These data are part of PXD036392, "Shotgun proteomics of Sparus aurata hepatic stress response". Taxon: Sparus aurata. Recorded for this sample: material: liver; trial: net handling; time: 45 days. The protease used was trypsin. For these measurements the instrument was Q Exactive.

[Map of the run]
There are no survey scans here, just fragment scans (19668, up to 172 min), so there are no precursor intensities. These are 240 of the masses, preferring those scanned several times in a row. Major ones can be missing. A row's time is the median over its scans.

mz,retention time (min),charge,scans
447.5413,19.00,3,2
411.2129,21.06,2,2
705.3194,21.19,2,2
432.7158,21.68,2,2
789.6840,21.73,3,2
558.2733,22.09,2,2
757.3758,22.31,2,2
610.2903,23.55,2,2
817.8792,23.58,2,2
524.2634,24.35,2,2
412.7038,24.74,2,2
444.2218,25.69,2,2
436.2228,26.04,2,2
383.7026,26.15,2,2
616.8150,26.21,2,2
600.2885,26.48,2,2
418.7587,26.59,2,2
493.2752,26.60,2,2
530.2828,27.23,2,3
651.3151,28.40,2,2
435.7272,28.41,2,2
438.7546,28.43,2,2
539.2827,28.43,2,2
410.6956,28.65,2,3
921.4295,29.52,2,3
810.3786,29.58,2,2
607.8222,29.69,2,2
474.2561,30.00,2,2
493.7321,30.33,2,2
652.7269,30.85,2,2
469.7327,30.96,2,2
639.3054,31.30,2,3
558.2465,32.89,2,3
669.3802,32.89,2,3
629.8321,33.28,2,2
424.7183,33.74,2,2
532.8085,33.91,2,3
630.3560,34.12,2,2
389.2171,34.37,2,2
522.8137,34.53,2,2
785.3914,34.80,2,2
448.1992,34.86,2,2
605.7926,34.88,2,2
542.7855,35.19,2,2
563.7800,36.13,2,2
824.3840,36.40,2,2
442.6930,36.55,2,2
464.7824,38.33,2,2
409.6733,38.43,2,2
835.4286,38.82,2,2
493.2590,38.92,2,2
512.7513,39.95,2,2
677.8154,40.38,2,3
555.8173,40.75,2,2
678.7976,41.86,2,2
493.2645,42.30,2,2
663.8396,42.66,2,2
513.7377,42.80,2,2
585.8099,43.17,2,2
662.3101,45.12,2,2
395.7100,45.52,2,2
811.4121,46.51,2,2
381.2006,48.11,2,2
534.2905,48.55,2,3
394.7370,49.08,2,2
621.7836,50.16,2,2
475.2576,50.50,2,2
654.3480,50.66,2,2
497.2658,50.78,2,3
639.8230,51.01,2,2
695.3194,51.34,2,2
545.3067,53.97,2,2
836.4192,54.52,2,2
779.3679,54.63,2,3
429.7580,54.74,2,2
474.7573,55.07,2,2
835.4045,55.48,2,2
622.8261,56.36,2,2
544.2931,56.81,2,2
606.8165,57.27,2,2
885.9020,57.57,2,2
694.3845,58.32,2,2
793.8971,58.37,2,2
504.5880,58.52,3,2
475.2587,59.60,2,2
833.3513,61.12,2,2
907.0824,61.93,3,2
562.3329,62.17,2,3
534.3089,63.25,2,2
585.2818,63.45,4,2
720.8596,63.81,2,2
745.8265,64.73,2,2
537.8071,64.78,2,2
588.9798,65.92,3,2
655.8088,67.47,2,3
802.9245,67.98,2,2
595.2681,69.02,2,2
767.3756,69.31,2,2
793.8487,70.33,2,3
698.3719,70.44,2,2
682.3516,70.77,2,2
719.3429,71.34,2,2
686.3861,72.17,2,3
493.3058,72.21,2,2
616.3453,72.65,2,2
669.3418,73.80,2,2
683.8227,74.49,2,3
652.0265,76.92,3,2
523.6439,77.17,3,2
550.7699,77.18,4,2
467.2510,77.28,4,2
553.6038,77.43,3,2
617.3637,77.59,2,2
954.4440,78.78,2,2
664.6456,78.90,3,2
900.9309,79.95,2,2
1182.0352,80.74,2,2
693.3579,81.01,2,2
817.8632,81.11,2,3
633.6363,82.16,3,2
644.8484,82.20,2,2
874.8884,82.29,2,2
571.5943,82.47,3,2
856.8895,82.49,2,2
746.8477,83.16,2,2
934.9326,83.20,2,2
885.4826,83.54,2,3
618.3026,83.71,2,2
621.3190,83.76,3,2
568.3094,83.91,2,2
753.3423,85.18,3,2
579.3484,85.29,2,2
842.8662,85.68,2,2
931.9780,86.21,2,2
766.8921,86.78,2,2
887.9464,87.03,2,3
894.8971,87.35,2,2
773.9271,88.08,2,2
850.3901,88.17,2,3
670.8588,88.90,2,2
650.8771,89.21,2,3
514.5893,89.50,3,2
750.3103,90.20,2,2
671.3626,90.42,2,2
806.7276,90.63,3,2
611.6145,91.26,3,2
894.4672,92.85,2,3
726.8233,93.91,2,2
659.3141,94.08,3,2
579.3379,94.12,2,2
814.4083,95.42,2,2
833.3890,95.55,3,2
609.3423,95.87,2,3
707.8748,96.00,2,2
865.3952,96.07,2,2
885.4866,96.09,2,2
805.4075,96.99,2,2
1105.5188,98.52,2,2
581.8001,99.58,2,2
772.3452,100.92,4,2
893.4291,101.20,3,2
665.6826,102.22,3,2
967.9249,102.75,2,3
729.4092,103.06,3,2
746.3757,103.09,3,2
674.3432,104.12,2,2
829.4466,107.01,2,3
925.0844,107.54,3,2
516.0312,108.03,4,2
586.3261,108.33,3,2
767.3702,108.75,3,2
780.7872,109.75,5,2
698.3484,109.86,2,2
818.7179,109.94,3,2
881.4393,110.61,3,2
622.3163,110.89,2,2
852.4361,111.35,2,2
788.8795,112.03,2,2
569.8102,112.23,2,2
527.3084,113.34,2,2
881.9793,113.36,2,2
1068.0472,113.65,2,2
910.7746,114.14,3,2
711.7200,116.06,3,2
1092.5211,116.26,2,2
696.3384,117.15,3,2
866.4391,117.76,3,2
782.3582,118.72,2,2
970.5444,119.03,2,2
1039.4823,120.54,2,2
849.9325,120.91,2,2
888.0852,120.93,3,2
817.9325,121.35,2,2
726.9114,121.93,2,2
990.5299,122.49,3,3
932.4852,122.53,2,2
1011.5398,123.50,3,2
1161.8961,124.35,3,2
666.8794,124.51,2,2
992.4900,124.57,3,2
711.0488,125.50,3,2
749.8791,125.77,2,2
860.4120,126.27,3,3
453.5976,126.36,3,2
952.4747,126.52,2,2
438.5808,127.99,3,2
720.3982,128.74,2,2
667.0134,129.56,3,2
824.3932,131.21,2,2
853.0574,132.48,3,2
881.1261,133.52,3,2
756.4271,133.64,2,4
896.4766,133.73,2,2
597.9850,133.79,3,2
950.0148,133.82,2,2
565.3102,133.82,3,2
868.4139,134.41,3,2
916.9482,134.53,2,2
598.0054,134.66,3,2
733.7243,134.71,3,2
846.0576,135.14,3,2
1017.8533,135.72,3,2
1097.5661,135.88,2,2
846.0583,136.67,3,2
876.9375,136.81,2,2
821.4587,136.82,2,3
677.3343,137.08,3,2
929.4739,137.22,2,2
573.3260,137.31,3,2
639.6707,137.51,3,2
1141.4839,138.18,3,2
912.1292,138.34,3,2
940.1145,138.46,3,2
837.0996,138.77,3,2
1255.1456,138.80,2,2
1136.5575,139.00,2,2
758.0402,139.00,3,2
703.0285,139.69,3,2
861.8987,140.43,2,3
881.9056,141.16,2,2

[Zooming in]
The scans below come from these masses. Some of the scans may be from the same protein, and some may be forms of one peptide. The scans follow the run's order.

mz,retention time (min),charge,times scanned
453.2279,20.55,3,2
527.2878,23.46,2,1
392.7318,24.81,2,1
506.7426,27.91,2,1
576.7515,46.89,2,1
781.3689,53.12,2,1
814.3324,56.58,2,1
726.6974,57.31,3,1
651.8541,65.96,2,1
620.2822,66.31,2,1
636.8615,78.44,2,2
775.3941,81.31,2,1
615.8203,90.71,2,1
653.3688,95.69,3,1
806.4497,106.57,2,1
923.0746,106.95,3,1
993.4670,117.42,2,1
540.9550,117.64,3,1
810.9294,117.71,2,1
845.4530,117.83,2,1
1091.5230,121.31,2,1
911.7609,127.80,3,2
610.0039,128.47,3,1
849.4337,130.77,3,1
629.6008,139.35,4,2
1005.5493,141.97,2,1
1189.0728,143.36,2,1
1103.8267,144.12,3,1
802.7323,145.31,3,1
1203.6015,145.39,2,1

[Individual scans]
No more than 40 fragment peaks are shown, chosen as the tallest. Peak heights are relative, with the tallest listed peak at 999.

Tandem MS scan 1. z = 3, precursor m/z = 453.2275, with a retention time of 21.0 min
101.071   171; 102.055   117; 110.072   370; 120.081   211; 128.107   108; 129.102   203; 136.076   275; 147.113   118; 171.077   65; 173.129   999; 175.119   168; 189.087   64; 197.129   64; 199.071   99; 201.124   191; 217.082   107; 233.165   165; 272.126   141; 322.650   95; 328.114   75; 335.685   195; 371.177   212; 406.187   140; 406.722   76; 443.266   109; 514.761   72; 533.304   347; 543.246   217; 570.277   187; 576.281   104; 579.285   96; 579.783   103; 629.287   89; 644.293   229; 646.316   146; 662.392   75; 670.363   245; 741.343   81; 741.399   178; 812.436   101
Explained peaks:
  175.119 y1 +R
  533.304 y5
  670.363 y6 +H
  335.685 y6 2+
  741.399 y7 +A
  812.436 y8 +A
  406.722 y8 2+
  514.761 y10 2+ +SE
  579.285 y11 2+ +E
  201.124 b2 +TV
  570.277 y11-H2O 2+
  173.129 a2
  189.087 internal-ES-CO
  199.071 internal-ES-H2O
  217.082 internal-ES
  272.126 internal-EAA
  102.055 immonium E
  110.072 immonium H
  579.783 y11 2+ isotope
Candidates:
* TVESEAAHGTVTR (prob. 99%)

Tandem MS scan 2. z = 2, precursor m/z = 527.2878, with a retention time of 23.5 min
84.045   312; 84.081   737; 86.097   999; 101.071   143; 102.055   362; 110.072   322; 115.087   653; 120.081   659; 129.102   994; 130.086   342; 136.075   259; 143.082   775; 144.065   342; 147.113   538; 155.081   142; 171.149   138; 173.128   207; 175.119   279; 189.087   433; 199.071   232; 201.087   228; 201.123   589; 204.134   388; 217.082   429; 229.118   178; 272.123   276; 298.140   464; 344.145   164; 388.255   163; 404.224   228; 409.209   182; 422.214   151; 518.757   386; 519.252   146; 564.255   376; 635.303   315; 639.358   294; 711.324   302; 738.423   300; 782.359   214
Explained peaks:
  147.113 y1 +K
  204.134 y2 +G
  388.255 y4 +AI
  639.358 y6 +NH
  738.423 y7 +V
  217.082 b2 +DT
  129.102 y1-H2O
  130.086 y1-NH3
  199.071 b2-H2O
  298.140 b3-H2O
  189.087 a2
  422.214 internal-VNHA
  84.081 immonium K-NH3
  86.097 immonium L/I
  110.072 immonium H
Candidates:
* DTVVNHAIGK (prob. 99%)
Looks chimeric with: AAEAFC(+57.02)QTR (2+, m/z 527.24): b2 143.082, y1 175.119, b3 272.123, y3 404.224, y4 564.255, y5 711.324, y6 782.359

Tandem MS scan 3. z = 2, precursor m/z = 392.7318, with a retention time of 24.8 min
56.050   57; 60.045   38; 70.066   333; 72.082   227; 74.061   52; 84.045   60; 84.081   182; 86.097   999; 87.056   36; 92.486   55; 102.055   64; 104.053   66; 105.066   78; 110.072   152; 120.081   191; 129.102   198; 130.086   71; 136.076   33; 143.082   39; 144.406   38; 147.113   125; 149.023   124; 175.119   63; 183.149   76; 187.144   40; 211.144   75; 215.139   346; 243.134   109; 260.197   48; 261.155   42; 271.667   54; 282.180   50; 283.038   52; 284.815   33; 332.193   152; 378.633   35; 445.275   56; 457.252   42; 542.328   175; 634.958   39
Explained peaks:
  147.113 y1 +K
  261.155 y2 +N
  332.193 y3 +A
  445.275 y4 +L
  542.328 y5 +P
  271.667 y5 2+
  243.134 b2 +LE
  129.102 y1-H2O
  130.086 y1-NH3
  215.139 a2
  183.149 internal-PL-CO
  211.144 internal-PL
  282.180 internal-PLA
  70.066 immonium P
  84.045 immonium E-H2O
  84.081 immonium K-NH3
  86.097 immonium L/I
  87.056 immonium N
  102.055 immonium E
Candidates:
* LEPLANK (prob. 99%)

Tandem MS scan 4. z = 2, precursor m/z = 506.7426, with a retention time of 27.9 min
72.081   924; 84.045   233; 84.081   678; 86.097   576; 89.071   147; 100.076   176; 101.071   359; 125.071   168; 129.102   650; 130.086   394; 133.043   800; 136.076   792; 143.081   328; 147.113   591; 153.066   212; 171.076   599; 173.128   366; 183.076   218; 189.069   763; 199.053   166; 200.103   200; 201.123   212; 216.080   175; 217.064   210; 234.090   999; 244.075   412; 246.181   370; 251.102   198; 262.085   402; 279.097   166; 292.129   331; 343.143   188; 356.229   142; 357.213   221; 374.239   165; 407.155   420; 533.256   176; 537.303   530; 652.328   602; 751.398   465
Explained peaks:
  147.113 y1 +K
  246.181 y2 +V
  374.239 y3 +Q
  537.303 y4 +Y
  652.328 y5 +D
  751.398 y6 +V
  262.085 b2 +C(+57.02)T
  129.102 y1-H2O
  130.086 y1-NH3
  356.229 y3-H2O
  357.213 y3-NH3
  244.075 b2-H2O
  343.143 b3-H2O
  133.043 a1
  234.090 a2
  173.128 internal-TV-CO
  201.123 internal-TV
  251.102 internal-DY-CO
  279.097 internal-DY
  292.129 internal-YQ
  407.155 internal-DYQ
  72.081 immonium V
  84.045 immonium Q-NH3
  84.081 immonium K-NH3
  101.071 immonium Q
  136.076 immonium Y
Candidates:
* C(+57.02)TVDYQVK (prob. 99%)

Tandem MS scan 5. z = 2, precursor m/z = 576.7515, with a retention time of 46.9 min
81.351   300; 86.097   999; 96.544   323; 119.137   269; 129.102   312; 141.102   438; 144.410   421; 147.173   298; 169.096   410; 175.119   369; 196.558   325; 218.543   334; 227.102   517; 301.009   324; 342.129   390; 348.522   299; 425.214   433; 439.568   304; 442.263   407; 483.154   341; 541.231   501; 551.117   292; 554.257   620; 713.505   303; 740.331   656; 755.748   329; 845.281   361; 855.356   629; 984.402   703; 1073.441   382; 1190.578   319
Explained peaks:
  175.119 y1 +R
  425.214 y3 +YS
  554.257 y4 +E
  740.331 y5 +W
  855.356 y6 +D
  984.402 y7 +E
  541.231 y8 2+ +P
  169.096 b2 +AP
  141.102 a2
  342.129 internal-PED
Candidates:
* APEDWEYSR (prob. 99%)

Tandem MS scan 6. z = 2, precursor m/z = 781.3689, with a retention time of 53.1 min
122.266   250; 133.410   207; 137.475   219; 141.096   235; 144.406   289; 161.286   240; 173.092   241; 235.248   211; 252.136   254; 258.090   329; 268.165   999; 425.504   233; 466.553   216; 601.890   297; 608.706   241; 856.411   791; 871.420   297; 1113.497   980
Explained peaks:
  856.411 y7
  1113.497 y9 +PC(+57.02)
  173.092 b2 +AT
  268.165 b3-H2O
  258.090 internal-PC(+57.02)
Candidates:
* ATLYPC(+57.02)PETPQER (prob. 90%)

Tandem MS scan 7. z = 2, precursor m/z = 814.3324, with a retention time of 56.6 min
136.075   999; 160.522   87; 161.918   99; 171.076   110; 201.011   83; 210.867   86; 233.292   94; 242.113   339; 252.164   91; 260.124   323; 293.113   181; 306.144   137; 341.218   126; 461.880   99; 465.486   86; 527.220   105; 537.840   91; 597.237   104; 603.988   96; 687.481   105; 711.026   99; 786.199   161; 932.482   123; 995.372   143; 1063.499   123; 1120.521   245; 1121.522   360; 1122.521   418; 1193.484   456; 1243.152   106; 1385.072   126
Explained peaks:
  995.372 y7
  1193.484 y9 +PT
  597.237 y9 2+
  306.144 b3 +AAY
  136.075 immonium Y
Candidates:
* AAYEPTDEEC(+57.02)EWK (prob. 90%)

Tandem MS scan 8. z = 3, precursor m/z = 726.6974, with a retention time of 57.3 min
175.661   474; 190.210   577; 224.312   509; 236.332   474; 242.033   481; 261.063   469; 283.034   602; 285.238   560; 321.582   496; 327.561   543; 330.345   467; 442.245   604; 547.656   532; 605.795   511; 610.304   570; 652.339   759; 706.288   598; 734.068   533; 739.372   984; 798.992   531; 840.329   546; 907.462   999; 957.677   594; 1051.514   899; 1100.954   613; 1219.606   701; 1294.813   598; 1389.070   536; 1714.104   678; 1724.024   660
Explained peaks:
  652.339 y6
  739.372 y7 +S
  907.462 y9 +PA
  1051.514 y11 +SG
  1219.606 y13 +PA
  610.304 y13 2+
Candidates:
* LSTQSSQVGAPASGPASAGTFTR (prob. 60%)

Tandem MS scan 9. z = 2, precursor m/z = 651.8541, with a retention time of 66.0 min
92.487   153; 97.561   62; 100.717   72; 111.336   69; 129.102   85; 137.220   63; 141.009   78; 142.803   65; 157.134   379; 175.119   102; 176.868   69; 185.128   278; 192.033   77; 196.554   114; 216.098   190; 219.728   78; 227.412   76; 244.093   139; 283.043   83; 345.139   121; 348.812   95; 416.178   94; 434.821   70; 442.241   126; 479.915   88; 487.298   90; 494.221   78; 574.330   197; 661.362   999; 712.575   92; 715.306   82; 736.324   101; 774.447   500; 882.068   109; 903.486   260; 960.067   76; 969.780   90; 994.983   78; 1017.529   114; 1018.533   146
Explained peaks:
  175.119 y1 +R
  487.298 y4 +LQA
  574.330 y5 +S
  661.362 y6 +S
  774.447 y7 +I
  903.486 y8 +E
  1017.529 y9 +N
  185.128 b2 +AL
  157.134 a2
  216.098 internal-TN
  244.093 internal-NE
  345.139 internal-TNE
Candidates:
* ALTNEISSLQAR (prob. 99%)

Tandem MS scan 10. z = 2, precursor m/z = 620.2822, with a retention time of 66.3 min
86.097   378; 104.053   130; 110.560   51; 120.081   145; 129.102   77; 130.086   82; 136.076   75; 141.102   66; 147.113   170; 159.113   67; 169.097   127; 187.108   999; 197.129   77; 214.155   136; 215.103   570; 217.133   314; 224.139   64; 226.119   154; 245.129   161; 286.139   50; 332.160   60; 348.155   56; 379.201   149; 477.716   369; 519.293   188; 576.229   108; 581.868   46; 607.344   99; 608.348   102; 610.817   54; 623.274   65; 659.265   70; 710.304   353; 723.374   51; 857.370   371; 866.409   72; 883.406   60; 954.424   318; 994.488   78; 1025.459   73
Explained peaks:
  147.113 y1 +K
  379.201 y3 +TM
  623.274 y5 +ED
  710.304 y6 +S
  857.370 y7 +F
  954.424 y8 +P
  477.716 y8 2+
  1025.459 y9 +A
  215.103 b2 +DV
  286.139 b3 +A
  129.102 y1-H2O
  130.086 y1-NH3
  187.108 a2
  141.102 internal-AP-CO
  169.097 internal-AP
  217.133 internal-PF-CO
  245.129 internal-PF
  332.160 internal-PFS
  576.229 internal-PFSED
  104.053 immonium M
  120.081 immonium F
Candidates:
* DVAPFSEDTMK (prob. 99%)

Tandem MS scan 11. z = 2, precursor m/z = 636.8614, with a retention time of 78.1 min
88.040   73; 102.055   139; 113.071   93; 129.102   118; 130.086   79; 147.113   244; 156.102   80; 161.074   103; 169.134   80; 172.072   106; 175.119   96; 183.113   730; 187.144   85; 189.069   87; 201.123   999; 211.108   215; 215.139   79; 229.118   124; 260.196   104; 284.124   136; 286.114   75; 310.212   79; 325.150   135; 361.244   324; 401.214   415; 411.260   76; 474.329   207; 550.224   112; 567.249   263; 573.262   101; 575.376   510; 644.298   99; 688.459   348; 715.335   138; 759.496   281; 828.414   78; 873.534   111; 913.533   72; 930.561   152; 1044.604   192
Explained peaks:
  147.113 y1 +K
  260.196 y2 +L
  361.244 y3 +T
  474.329 y4 +L
  575.376 y5 +T
  688.459 y6 +L
  759.496 y7 +A
  873.534 y8 +N
  930.561 y9 +G
  1044.604 y10 +N
  229.118 b2 +EV
  129.102 y1-H2O
  130.086 y1-NH3
  913.533 y9-NH3
  211.108 b2-H2O
  325.150 b3-H2O
  567.249 b6-H2O
  102.055 a1
  201.123 a2
  172.072 internal-NG
  187.144 internal-LT-CO
  215.139 internal-LT
  286.114 internal-NGN
Candidates:
* EVNGNALTLTLK (prob. 99%)

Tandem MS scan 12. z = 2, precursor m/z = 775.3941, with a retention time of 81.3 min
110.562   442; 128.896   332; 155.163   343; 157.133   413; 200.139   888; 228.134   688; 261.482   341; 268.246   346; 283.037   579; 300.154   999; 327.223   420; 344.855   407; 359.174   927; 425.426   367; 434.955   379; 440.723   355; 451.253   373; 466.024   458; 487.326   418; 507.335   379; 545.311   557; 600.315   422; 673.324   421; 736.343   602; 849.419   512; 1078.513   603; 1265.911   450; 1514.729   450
Explained peaks:
  849.419 y7
  1078.513 y9 +QT
  228.134 b2 +NL
  359.174 b3 +M
  600.315 b5 +LQ
  200.139 a2
Candidates:
* NLMLQTTEETIEK (prob. 90%)

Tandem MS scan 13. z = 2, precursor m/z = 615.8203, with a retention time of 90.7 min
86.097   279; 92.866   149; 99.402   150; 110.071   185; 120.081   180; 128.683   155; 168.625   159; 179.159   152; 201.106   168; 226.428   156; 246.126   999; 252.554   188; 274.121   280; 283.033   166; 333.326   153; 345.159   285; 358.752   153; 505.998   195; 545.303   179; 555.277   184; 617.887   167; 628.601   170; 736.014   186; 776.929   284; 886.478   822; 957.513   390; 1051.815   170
Explained peaks:
  545.303 y5
  886.478 y8 +PML
  957.513 y9 +A
  274.121 b2 +C(+57.02)L
  345.159 b3 +A
  246.126 a2
  86.097 immonium L/I
Candidates:
* C(+57.02)LAPMLAEAVR (prob. 90%)

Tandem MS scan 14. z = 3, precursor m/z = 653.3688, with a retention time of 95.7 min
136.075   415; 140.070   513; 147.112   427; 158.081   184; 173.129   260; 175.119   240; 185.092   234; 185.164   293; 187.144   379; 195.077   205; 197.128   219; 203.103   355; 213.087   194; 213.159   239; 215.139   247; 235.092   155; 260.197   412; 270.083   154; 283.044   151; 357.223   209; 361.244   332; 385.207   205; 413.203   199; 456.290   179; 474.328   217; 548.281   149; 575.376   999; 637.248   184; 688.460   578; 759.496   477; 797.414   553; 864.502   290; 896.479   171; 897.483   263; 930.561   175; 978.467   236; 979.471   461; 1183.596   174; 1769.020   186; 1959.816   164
Against scan 11, the neutral mass is about 685.38 Da heavier. Recurring here: that scan's y1, y2, y3, y4, y5, y6, y7 and y9.
Explained peaks:
  147.112 y1 +K
  260.197 y2 +L
  361.244 y3 +T
  474.328 y4 +L
  575.376 y5 +T
  688.460 y6 +L
  759.496 y7 +A
  930.561 y9 +GN
  864.502 y16 2+
  213.087 b2-H2O
  413.203 b4-H2O
  797.414 b7-H2O
  896.479 b8-H2O
  203.103 a2
  185.164 internal-LV-CO
  187.144 internal-LT-CO
  197.128 internal-LT-H2O
  213.159 internal-LV
  215.139 internal-LT
  456.290 internal-SLVR
Candidates:
* ETSLVREVNGNALTLTLK (prob. 99%)

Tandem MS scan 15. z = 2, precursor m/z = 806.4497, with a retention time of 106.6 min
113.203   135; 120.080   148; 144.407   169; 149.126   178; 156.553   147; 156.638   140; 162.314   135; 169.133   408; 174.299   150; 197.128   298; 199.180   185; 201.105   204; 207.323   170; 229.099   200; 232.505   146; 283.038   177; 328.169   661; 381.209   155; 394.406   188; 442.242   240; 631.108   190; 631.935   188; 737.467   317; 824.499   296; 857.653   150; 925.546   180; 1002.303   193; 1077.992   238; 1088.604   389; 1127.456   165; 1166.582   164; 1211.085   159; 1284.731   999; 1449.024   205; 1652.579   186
Explained peaks:
  737.467 y7
  824.499 y8 +S
  925.546 y9 +T
  1088.604 y10 +Y
  1284.731 y12 +PV
  229.099 b2 +MP
  328.169 b3 +V
  201.105 a2
Candidates:
* MPVPVYTSPGVVLPR (prob. 90%)

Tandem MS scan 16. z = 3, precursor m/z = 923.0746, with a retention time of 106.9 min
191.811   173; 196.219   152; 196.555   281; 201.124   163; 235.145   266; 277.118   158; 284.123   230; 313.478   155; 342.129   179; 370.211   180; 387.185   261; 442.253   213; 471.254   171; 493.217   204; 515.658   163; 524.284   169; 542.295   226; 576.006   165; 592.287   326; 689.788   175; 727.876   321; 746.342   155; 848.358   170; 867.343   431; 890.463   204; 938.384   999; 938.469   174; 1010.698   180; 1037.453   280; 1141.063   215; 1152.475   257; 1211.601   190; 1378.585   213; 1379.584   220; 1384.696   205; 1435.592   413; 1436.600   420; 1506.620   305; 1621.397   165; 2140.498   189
Explained peaks:
  493.217 y4
  592.287 y5 +V
  867.343 y7 +C(+57.02)D
  938.384 y8 +A
  1037.453 y9 +V
  1152.475 y10 +D
  1378.585 y12 +PE
  689.788 y12 2+
  1435.592 y13 +G
  1506.620 y14 +A
  471.254 b5
  542.295 b6 +A
  524.284 b6-H2O
  284.123 internal-PAD
  342.129 internal-PED
  370.211 internal-GLQA
  1379.584 y12 isotope
  1436.600 y13 isotope
Candidates:
* TGLQAAPADLC(+57.02)YAGPEDVAC(+57.02)DVC(+57.02)TGR (prob. 90%)

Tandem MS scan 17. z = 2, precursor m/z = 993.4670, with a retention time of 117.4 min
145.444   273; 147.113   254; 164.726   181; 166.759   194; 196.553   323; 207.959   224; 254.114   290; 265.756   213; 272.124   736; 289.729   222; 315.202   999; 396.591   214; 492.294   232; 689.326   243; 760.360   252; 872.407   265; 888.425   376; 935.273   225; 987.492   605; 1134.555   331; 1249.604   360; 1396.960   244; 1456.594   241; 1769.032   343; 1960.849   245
Explained peaks:
  147.113 y1 +K
  315.202 y3 +PA
  689.326 y6 +MQD
  760.360 y7 +A
  888.425 y8 +Q
  987.492 y9 +V
  1134.555 y10 +F
  272.124 b3-H2O
Candidates:
* STTVDSFNFVQAMQDPAK (prob. 90%)

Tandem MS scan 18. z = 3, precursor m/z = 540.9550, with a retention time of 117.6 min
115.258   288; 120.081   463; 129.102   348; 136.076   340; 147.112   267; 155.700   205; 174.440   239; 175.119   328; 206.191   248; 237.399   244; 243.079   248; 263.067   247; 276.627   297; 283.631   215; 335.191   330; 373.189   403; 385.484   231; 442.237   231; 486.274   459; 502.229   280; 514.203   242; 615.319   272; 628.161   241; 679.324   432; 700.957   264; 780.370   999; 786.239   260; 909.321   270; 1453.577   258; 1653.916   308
Explained peaks:
  147.112 y1 +K
  335.191 y3 +TS
  679.324 y6 +TDQ
  780.370 y7 +T
  373.189 b3 +MQL
  486.274 b4 +L
  615.319 b5 +E
  129.102 y1-H2O
  243.079 b2-NH3
Candidates:
* MQLLEIITTDQTSK (prob. 99%)

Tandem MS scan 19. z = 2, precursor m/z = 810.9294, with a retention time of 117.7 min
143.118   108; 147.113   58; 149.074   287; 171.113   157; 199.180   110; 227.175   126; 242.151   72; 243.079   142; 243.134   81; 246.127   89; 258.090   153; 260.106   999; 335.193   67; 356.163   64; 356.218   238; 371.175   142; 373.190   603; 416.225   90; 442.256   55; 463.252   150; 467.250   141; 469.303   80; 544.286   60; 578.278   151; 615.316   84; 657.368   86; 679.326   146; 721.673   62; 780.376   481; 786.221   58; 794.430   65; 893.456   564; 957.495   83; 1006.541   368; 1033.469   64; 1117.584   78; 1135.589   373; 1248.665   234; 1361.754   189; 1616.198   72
Same neutral mass as scan 18, at another charge and at about the same time. Recurring here: that scan's b3, b5, y1, y3, y6 and y7.
Explained peaks:
  147.113 y1 +K
  335.193 y3 +TS
  463.252 y4 +Q
  578.278 y5 +D
  679.326 y6 +T
  780.376 y7 +T
  893.456 y8 +I
  1006.541 y9 +I
  1135.589 y10 +E
  1248.665 y11 +L
  1361.754 y12 +L
  260.106 b2 +MQ
  373.190 b3 +L
  615.316 b5 +LE
  243.079 b2-NH3
  356.163 b3-NH3
  199.180 internal-LL-CO
  227.175 internal-LL
  242.151 internal-QL
  243.134 internal-LE
  356.218 internal-LLE
  469.303 internal-LLEI
Candidates:
* MQLLEIITTDQTSK (prob. 99%)
Looks chimeric with: AVVPC(+57.02)IYLDDDTIYHLQPSGR (3+, m/z 811.40): b2 171.113, y4 416.225, y5 544.286, y6 657.368, y7 794.430, y8 957.495

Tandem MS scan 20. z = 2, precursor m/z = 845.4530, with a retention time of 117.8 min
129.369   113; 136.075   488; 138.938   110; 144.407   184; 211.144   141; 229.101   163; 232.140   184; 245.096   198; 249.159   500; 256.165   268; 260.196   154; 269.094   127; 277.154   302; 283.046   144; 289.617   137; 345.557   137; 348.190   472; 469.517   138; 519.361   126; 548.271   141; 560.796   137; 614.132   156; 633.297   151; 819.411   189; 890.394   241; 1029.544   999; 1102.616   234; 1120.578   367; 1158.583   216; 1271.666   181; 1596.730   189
Explained peaks:
  260.196 y2 +LK
  819.411 y7
  1029.544 y9 +PI
  1158.583 y10 +E
  1271.666 y11 +L
  277.154 b2 +YL
  348.190 b3 +A
  249.159 a2
  211.144 internal-PI
  256.165 internal-LAA
  136.075 immonium Y
Candidates:
* YLAALEPIVSDEELK (prob. 99%)

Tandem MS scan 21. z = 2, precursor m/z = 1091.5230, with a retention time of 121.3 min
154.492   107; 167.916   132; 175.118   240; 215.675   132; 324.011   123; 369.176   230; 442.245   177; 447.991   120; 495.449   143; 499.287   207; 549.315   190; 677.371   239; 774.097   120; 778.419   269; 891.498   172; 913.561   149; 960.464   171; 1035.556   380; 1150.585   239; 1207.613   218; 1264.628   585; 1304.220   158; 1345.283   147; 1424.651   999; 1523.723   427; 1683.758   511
Explained peaks:
  175.118 y1 +R
  549.315 y4 +NLF
  677.371 y6 +GA
  778.419 y7 +T
  891.498 y8 +L
  1035.556 y10 +GS
  1150.585 y11 +D
  1207.613 y12 +G
  1264.628 y13 +G
  1424.651 y14 +C(+57.02)
  1523.723 y15 +V
  1683.758 y16 +C(+57.02)
  499.287 b5
  369.176 b4-NH3
Candidates:
* GITNLC(+57.02)VC(+57.02)GGDGSLTGANLFR (prob. 99%)

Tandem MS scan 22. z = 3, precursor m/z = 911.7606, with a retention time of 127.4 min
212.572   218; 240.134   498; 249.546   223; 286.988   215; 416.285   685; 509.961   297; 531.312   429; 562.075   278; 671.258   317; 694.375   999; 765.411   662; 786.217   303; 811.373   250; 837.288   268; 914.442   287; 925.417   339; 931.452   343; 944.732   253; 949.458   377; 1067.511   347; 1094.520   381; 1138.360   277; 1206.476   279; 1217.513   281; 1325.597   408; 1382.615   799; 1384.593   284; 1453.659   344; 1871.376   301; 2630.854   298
Explained peaks:
  416.285 y4
  531.312 y5 +D
  694.375 y6 +Y
  765.411 y7 +A
  1325.597 y12
  1382.615 y13 +G
  1453.659 y14 +A
  811.373 y16 2+ +PA
  949.458 b10
  931.452 b10-H2O
  1094.520 b11-H2O
  240.134 internal-PAA
Candidates:
* YTSGPGATTIYPAAGGSDDWAYDLGVK (prob. 90%)

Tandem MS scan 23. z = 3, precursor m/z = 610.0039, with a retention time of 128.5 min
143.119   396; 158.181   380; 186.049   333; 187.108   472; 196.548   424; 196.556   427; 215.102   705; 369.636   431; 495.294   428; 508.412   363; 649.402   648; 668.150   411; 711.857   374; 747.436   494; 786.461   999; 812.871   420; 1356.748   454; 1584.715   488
Explained peaks:
  649.402 y5
  786.461 y6 +H
  215.102 b2 +VD
  187.108 a2
Candidates:
* VDENIGLTSLHTLFLR (prob. 60%)

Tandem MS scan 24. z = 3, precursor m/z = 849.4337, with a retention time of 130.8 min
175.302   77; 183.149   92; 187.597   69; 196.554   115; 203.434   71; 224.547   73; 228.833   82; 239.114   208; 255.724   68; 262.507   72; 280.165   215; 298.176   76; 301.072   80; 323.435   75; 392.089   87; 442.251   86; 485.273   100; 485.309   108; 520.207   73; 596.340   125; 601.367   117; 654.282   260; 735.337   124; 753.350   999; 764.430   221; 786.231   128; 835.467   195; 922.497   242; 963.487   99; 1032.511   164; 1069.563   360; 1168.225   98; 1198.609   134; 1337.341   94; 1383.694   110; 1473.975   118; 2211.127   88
Explained peaks:
  601.367 y5
  764.430 y6 +Y
  835.467 y7 +A
  922.497 y8 +S
  1069.563 y9 +F
  1198.609 y10 +E
  1383.694 y12 +GQ
  239.114 b2 +TH
  654.282 b6
  753.350 b7 +V
  963.487 b9 +PL
  485.273 y4-NH3
  735.337 b7-H2O
  1032.511 b10-H2O
  280.165 internal-PLS-H2O
  298.176 internal-PLS
  596.340 internal-PLSLGQ
Candidates:
* THTQDAVPLSLGQEFSAYVQQVK (prob. 99%)

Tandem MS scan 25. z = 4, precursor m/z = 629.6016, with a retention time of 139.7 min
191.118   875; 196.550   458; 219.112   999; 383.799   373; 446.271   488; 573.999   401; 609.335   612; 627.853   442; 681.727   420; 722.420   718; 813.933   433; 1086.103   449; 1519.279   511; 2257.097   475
Explained peaks:
  446.271 y4
  609.335 y5 +Y
  722.420 y6 +I
  627.853 y11 2+
  219.112 b2 +FA
  191.118 a2
Candidates:
* FALPSPEHVLGLPIGQHIYLSAR (prob. 60%)

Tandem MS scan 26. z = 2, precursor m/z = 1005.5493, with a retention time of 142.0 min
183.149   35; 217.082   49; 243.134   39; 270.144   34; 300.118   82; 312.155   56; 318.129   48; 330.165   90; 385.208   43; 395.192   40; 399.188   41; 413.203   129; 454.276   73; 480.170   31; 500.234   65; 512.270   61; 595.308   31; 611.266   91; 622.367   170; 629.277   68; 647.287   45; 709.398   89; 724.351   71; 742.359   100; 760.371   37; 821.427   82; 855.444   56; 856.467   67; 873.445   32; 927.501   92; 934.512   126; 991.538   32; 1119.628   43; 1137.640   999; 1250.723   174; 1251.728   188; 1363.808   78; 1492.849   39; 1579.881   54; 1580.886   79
Explained peaks:
  454.276 y4
  622.367 y6 +PA
  709.398 y7 +S
  856.467 y8 +F
  927.501 y9 +A
  1137.640 y11 +PL
  1250.723 y12 +L
  1363.808 y13 +L
  1492.849 y14 +E
  1579.881 y15 +S
  318.129 b3 +ETS
  647.287 b6 +LSE
  760.371 b7 +L
  1119.628 y11-H2O
  300.118 b3-H2O
  413.203 b4-H2O
  500.234 b5-H2O
  629.277 b6-H2O
  742.359 b7-H2O
  855.444 b8-H2O
  217.082 internal-SE
  243.134 internal-EL
  312.155 internal-LSE-H2O
  330.165 internal-LSE
  1251.728 y12 isotope
  1580.886 y15 isotope
Candidates:
* ETSLSELLPLAFSPAHLGK (prob. 99%)

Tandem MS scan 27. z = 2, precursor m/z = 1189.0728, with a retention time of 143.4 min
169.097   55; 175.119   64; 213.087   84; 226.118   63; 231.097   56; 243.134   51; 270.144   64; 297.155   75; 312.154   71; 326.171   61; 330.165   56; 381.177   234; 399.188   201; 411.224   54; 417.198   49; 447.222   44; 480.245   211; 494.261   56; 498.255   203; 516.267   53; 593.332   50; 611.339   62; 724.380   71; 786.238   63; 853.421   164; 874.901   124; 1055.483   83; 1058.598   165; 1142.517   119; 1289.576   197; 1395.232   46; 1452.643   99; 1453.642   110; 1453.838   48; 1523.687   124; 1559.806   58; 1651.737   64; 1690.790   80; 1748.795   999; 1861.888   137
Explained peaks:
  175.119 y1 +R
  724.380 y6
  853.421 y7 +E
  1055.483 y9 +SD
  1142.517 y10 +S
  1289.576 y11 +F
  1452.643 y12 +Y
  1523.687 y13 +A
  1651.737 y15 +GA
  1748.795 y16 +P
  874.901 y16 2+
  1861.888 y17 +L
  231.097 b2 +ET
  330.165 b3 +V
  417.198 b4 +S
  516.267 b5 +V
  213.087 b2-H2O
  312.154 b3-H2O
  399.188 b4-H2O
  498.255 b5-H2O
  611.339 b6-H2O
  226.118 internal-PGA
  297.155 internal-PGAA
  1453.642 y12 isotope
Candidates:
* ETVSVLPGAAYFSSDESFAMIR (prob. 99%)

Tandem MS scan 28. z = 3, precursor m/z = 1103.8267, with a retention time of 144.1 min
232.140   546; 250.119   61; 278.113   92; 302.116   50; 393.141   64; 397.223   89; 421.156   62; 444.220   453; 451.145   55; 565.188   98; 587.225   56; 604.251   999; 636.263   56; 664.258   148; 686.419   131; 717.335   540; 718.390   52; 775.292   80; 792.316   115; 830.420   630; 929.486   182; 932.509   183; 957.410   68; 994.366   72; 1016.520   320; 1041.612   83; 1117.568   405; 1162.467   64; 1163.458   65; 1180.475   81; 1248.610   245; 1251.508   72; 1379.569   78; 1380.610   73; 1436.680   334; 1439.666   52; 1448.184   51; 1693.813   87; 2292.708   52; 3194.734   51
Explained peaks:
  232.140 y2 +GR
  444.220 y4 +PD
  604.251 y5 +C(+57.02)
  717.335 y6 +I
  830.420 y7 +L
  929.486 y8 +V
  1016.520 y9 +S
  1117.568 y10 +T
  1248.610 y11 +M
  278.113 b2 +NY
  393.141 b3 +D
  565.188 b5 +GD
  664.258 b6 +V
  792.316 b7 +Q
  994.366 b9 +SD
  1180.475 b11 +SV
  1251.508 b12 +A
  1379.569 b13 +Q
  587.225 y5-NH3
  775.292 b7-NH3
  1162.467 b11-H2O
  1163.458 b11-NH3
  250.119 a2
  636.263 a6
  451.145 internal-YDGD
Candidates:
* NYDGDVQSDSVAQGYGSLGM(+15.99)MTSVLIC(+57.02)PDGR picked at isotope +1 (prob. 98%)

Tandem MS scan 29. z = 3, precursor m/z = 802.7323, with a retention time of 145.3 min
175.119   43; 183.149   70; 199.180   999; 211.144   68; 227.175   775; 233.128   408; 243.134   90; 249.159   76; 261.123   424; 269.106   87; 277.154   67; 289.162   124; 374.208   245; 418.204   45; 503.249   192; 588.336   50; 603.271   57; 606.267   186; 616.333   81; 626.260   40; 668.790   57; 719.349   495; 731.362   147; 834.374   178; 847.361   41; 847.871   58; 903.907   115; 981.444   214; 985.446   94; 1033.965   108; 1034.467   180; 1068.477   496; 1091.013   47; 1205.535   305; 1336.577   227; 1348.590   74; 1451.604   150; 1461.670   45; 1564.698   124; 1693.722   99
Explained peaks:
  175.119 y1 +R
  289.162 y2 +N
  418.204 y3 +E
  606.267 y5 +GM
  719.349 y6 +L
  834.374 y7 +D
  981.444 y8 +F
  1068.477 y9 +S
  1205.535 y10 +H
  603.271 y10 2+
  1336.577 y11 +M
  668.790 y11 2+
  1451.604 y12 +D
  1564.698 y13 +L
  1693.722 y14 +E
  847.361 y14 2+
  903.907 y15 2+ +L
  985.446 y16 2+ +Y
  1033.965 y17 2+ +P
  227.175 b2 +LI
  199.180 a2
  183.149 internal-LP-CO
  211.144 internal-LP
  233.128 internal-PY-CO
  243.134 internal-LE
  249.159 internal-YL-CO
  261.123 internal-PY
  269.106 internal-MH
  277.154 internal-YL
  374.208 internal-LPY
  503.249 internal-PYLE
  616.333 internal-PYLEL
  731.362 internal-PYLELD
  1034.467 y17 2+ isotope
Candidates:
* LILPYLELDMHSFDLGMENR (prob. 99%)

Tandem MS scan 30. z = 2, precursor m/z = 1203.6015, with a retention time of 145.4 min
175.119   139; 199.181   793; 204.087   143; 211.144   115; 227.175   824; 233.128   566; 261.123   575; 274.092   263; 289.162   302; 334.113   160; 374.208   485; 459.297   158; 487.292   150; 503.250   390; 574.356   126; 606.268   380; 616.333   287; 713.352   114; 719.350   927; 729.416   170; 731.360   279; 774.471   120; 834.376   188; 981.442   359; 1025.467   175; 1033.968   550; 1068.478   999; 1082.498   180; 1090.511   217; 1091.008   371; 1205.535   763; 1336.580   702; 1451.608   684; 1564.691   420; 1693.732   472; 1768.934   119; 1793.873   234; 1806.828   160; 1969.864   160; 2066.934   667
The same neutral mass as scan 29, at another charge and at about the same time. Shared peaks include scan 29's y8, y9, y10, y11, y12, y13, y14 and y17 2+.
Explained peaks:
  175.119 y1 +R
  289.162 y2 +N
  606.268 y5 +GME
  719.350 y6 +L
  834.376 y7 +D
  981.442 y8 +F
  1068.478 y9 +S
  1205.535 y10 +H
  1336.580 y11 +M
  1451.608 y12 +D
  1564.691 y13 +L
  1693.732 y14 +E
  1806.828 y15 +L
  1969.864 y16 +Y
  2066.934 y17 +P
  1033.968 y17 2+
  1090.511 y18 2+ +L
  227.175 b2 +LI
  199.181 a2
  211.144 internal-LP
  233.128 internal-PY-CO
  261.123 internal-PY
  374.208 internal-LPY
  487.292 internal-ILPY
  503.250 internal-PYLE
  616.333 internal-PYLEL
  731.360 internal-PYLELD
  1091.008 y18 2+ isotope
Candidates:
* LILPYLELDMHSFDLGMENR (prob. 90%)

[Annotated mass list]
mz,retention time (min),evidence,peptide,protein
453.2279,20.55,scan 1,TVESEAAHGTVTR,IDH1
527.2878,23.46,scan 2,DTVVNHAIGK,CRAT
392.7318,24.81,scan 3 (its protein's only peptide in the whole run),LEPLANK,M6PR (rests on one peptide)
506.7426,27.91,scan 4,C(+57.02)TVDYQVK,CMBL
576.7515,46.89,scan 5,APEDWEYSR,CYB5R3
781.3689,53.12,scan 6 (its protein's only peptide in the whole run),ATLYPC(+57.02)PETPQER,ATP6V0A1 (rests on one peptide)
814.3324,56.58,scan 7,AAYEPTDEEC(+57.02)EWK,NAP1L1
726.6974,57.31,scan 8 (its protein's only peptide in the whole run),LSTQSSQVGAPASGPASAGTFTR (uncertain),"chitinase (A0A671UVJ1), if the peptide is right (rests on one peptide)"
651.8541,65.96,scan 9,ALTNEISSLQAR,RPN1
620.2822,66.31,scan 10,DVAPFSEDTMK,RPN1
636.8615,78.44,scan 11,EVNGNALTLTLK,H-FABP
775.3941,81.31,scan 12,NLMLQTTEETIEK,A1CF
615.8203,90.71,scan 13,C(+57.02)LAPMLAEAVR,HADHA
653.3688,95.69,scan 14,ETSLVREVNGNALTLTLK,H-FABP
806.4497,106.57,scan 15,MPVPVYTSPGVVLPR,CRAT
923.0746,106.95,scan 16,TGLQAAPADLC(+57.02)YAGPEDVAC(+57.02)DVC(+57.02)TGR,Tripartite motif-containing protein 16-like (A0A671U8V9)
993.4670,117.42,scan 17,STTVDSFNFVQAMQDPAK,CRAT
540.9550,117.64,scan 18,MQLLEIITTDQTSK,HADHA
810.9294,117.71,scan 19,MQLLEIITTDQTSK,HADHA
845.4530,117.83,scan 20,YLAALEPIVSDEELK,CRAT
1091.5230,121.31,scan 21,GITNLC(+57.02)VC(+57.02)GGDGSLTGANLFR,PFKL
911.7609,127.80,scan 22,YTSGPGATTIYPAAGGSDDWAYDLGVK,CPB1
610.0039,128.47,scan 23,VDENIGLTSLHTLFLR (uncertain),"mpx, if the peptide is right"
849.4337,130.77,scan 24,THTQDAVPLSLGQEFSAYVQQVK,"Fumarate hydratase, mitochondrial (A0A671VNF3)"
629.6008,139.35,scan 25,FALPSPEHVLGLPIGQHIYLSAR (uncertain),"CYB5R3, if the peptide is right"
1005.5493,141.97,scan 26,ETSLSELLPLAFSPAHLGK,Cytidine deaminase (A0A671UIU3)
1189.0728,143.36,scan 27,ETVSVLPGAAYFSSDESFAMIR,OXCT2
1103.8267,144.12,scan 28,NYDGDVQSDSVAQGYGSLGM(+15.99)MTSVLIC(+57.02)PDGR picked at isotope +1,IDH1
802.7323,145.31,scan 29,LILPYLELDMHSFDLGMENR,IDH1
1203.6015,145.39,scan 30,LILPYLELDMHSFDLGMENR,IDH1

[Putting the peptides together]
- Scans 1, 28, 29 and 30: 3 peptides of Isocitrate dehydrogenase [NADP] (IDH1, A0A671YFF8). These scans cover residues 36-55 and 276-319 of its 420 residues.
- Scans 2, 15, 17 and 20: 4 peptides of Carnitine O-acetyltransferase (CRAT, A0A671UIP2). These scans cover residues 53-67, 114-128, 190-199 and 472-489 of its 628 residues.
- Scans 9 and 10: 2 peptides of Dolichyl-diphosphooligosaccharide--protein glycosyltransferase subunit 1 (RPN1, A0A671VF76). These scans cover residues 202-212 and 522-533 of its 604 residues.
- Scans 11 and 14: 2 peptides of Cellular retinoic acid-binding protein 1 (H-FABP, M9P0N9). These scans cover residues 102-119 of its 133 residues.
- Scans 13, 18 and 19: 2 peptides of Trifunctional enzyme subunit alpha, mitochondrial (HADHA, A0A671Z208). These scans cover residues 506-519 and 550-560 of its 763 residues.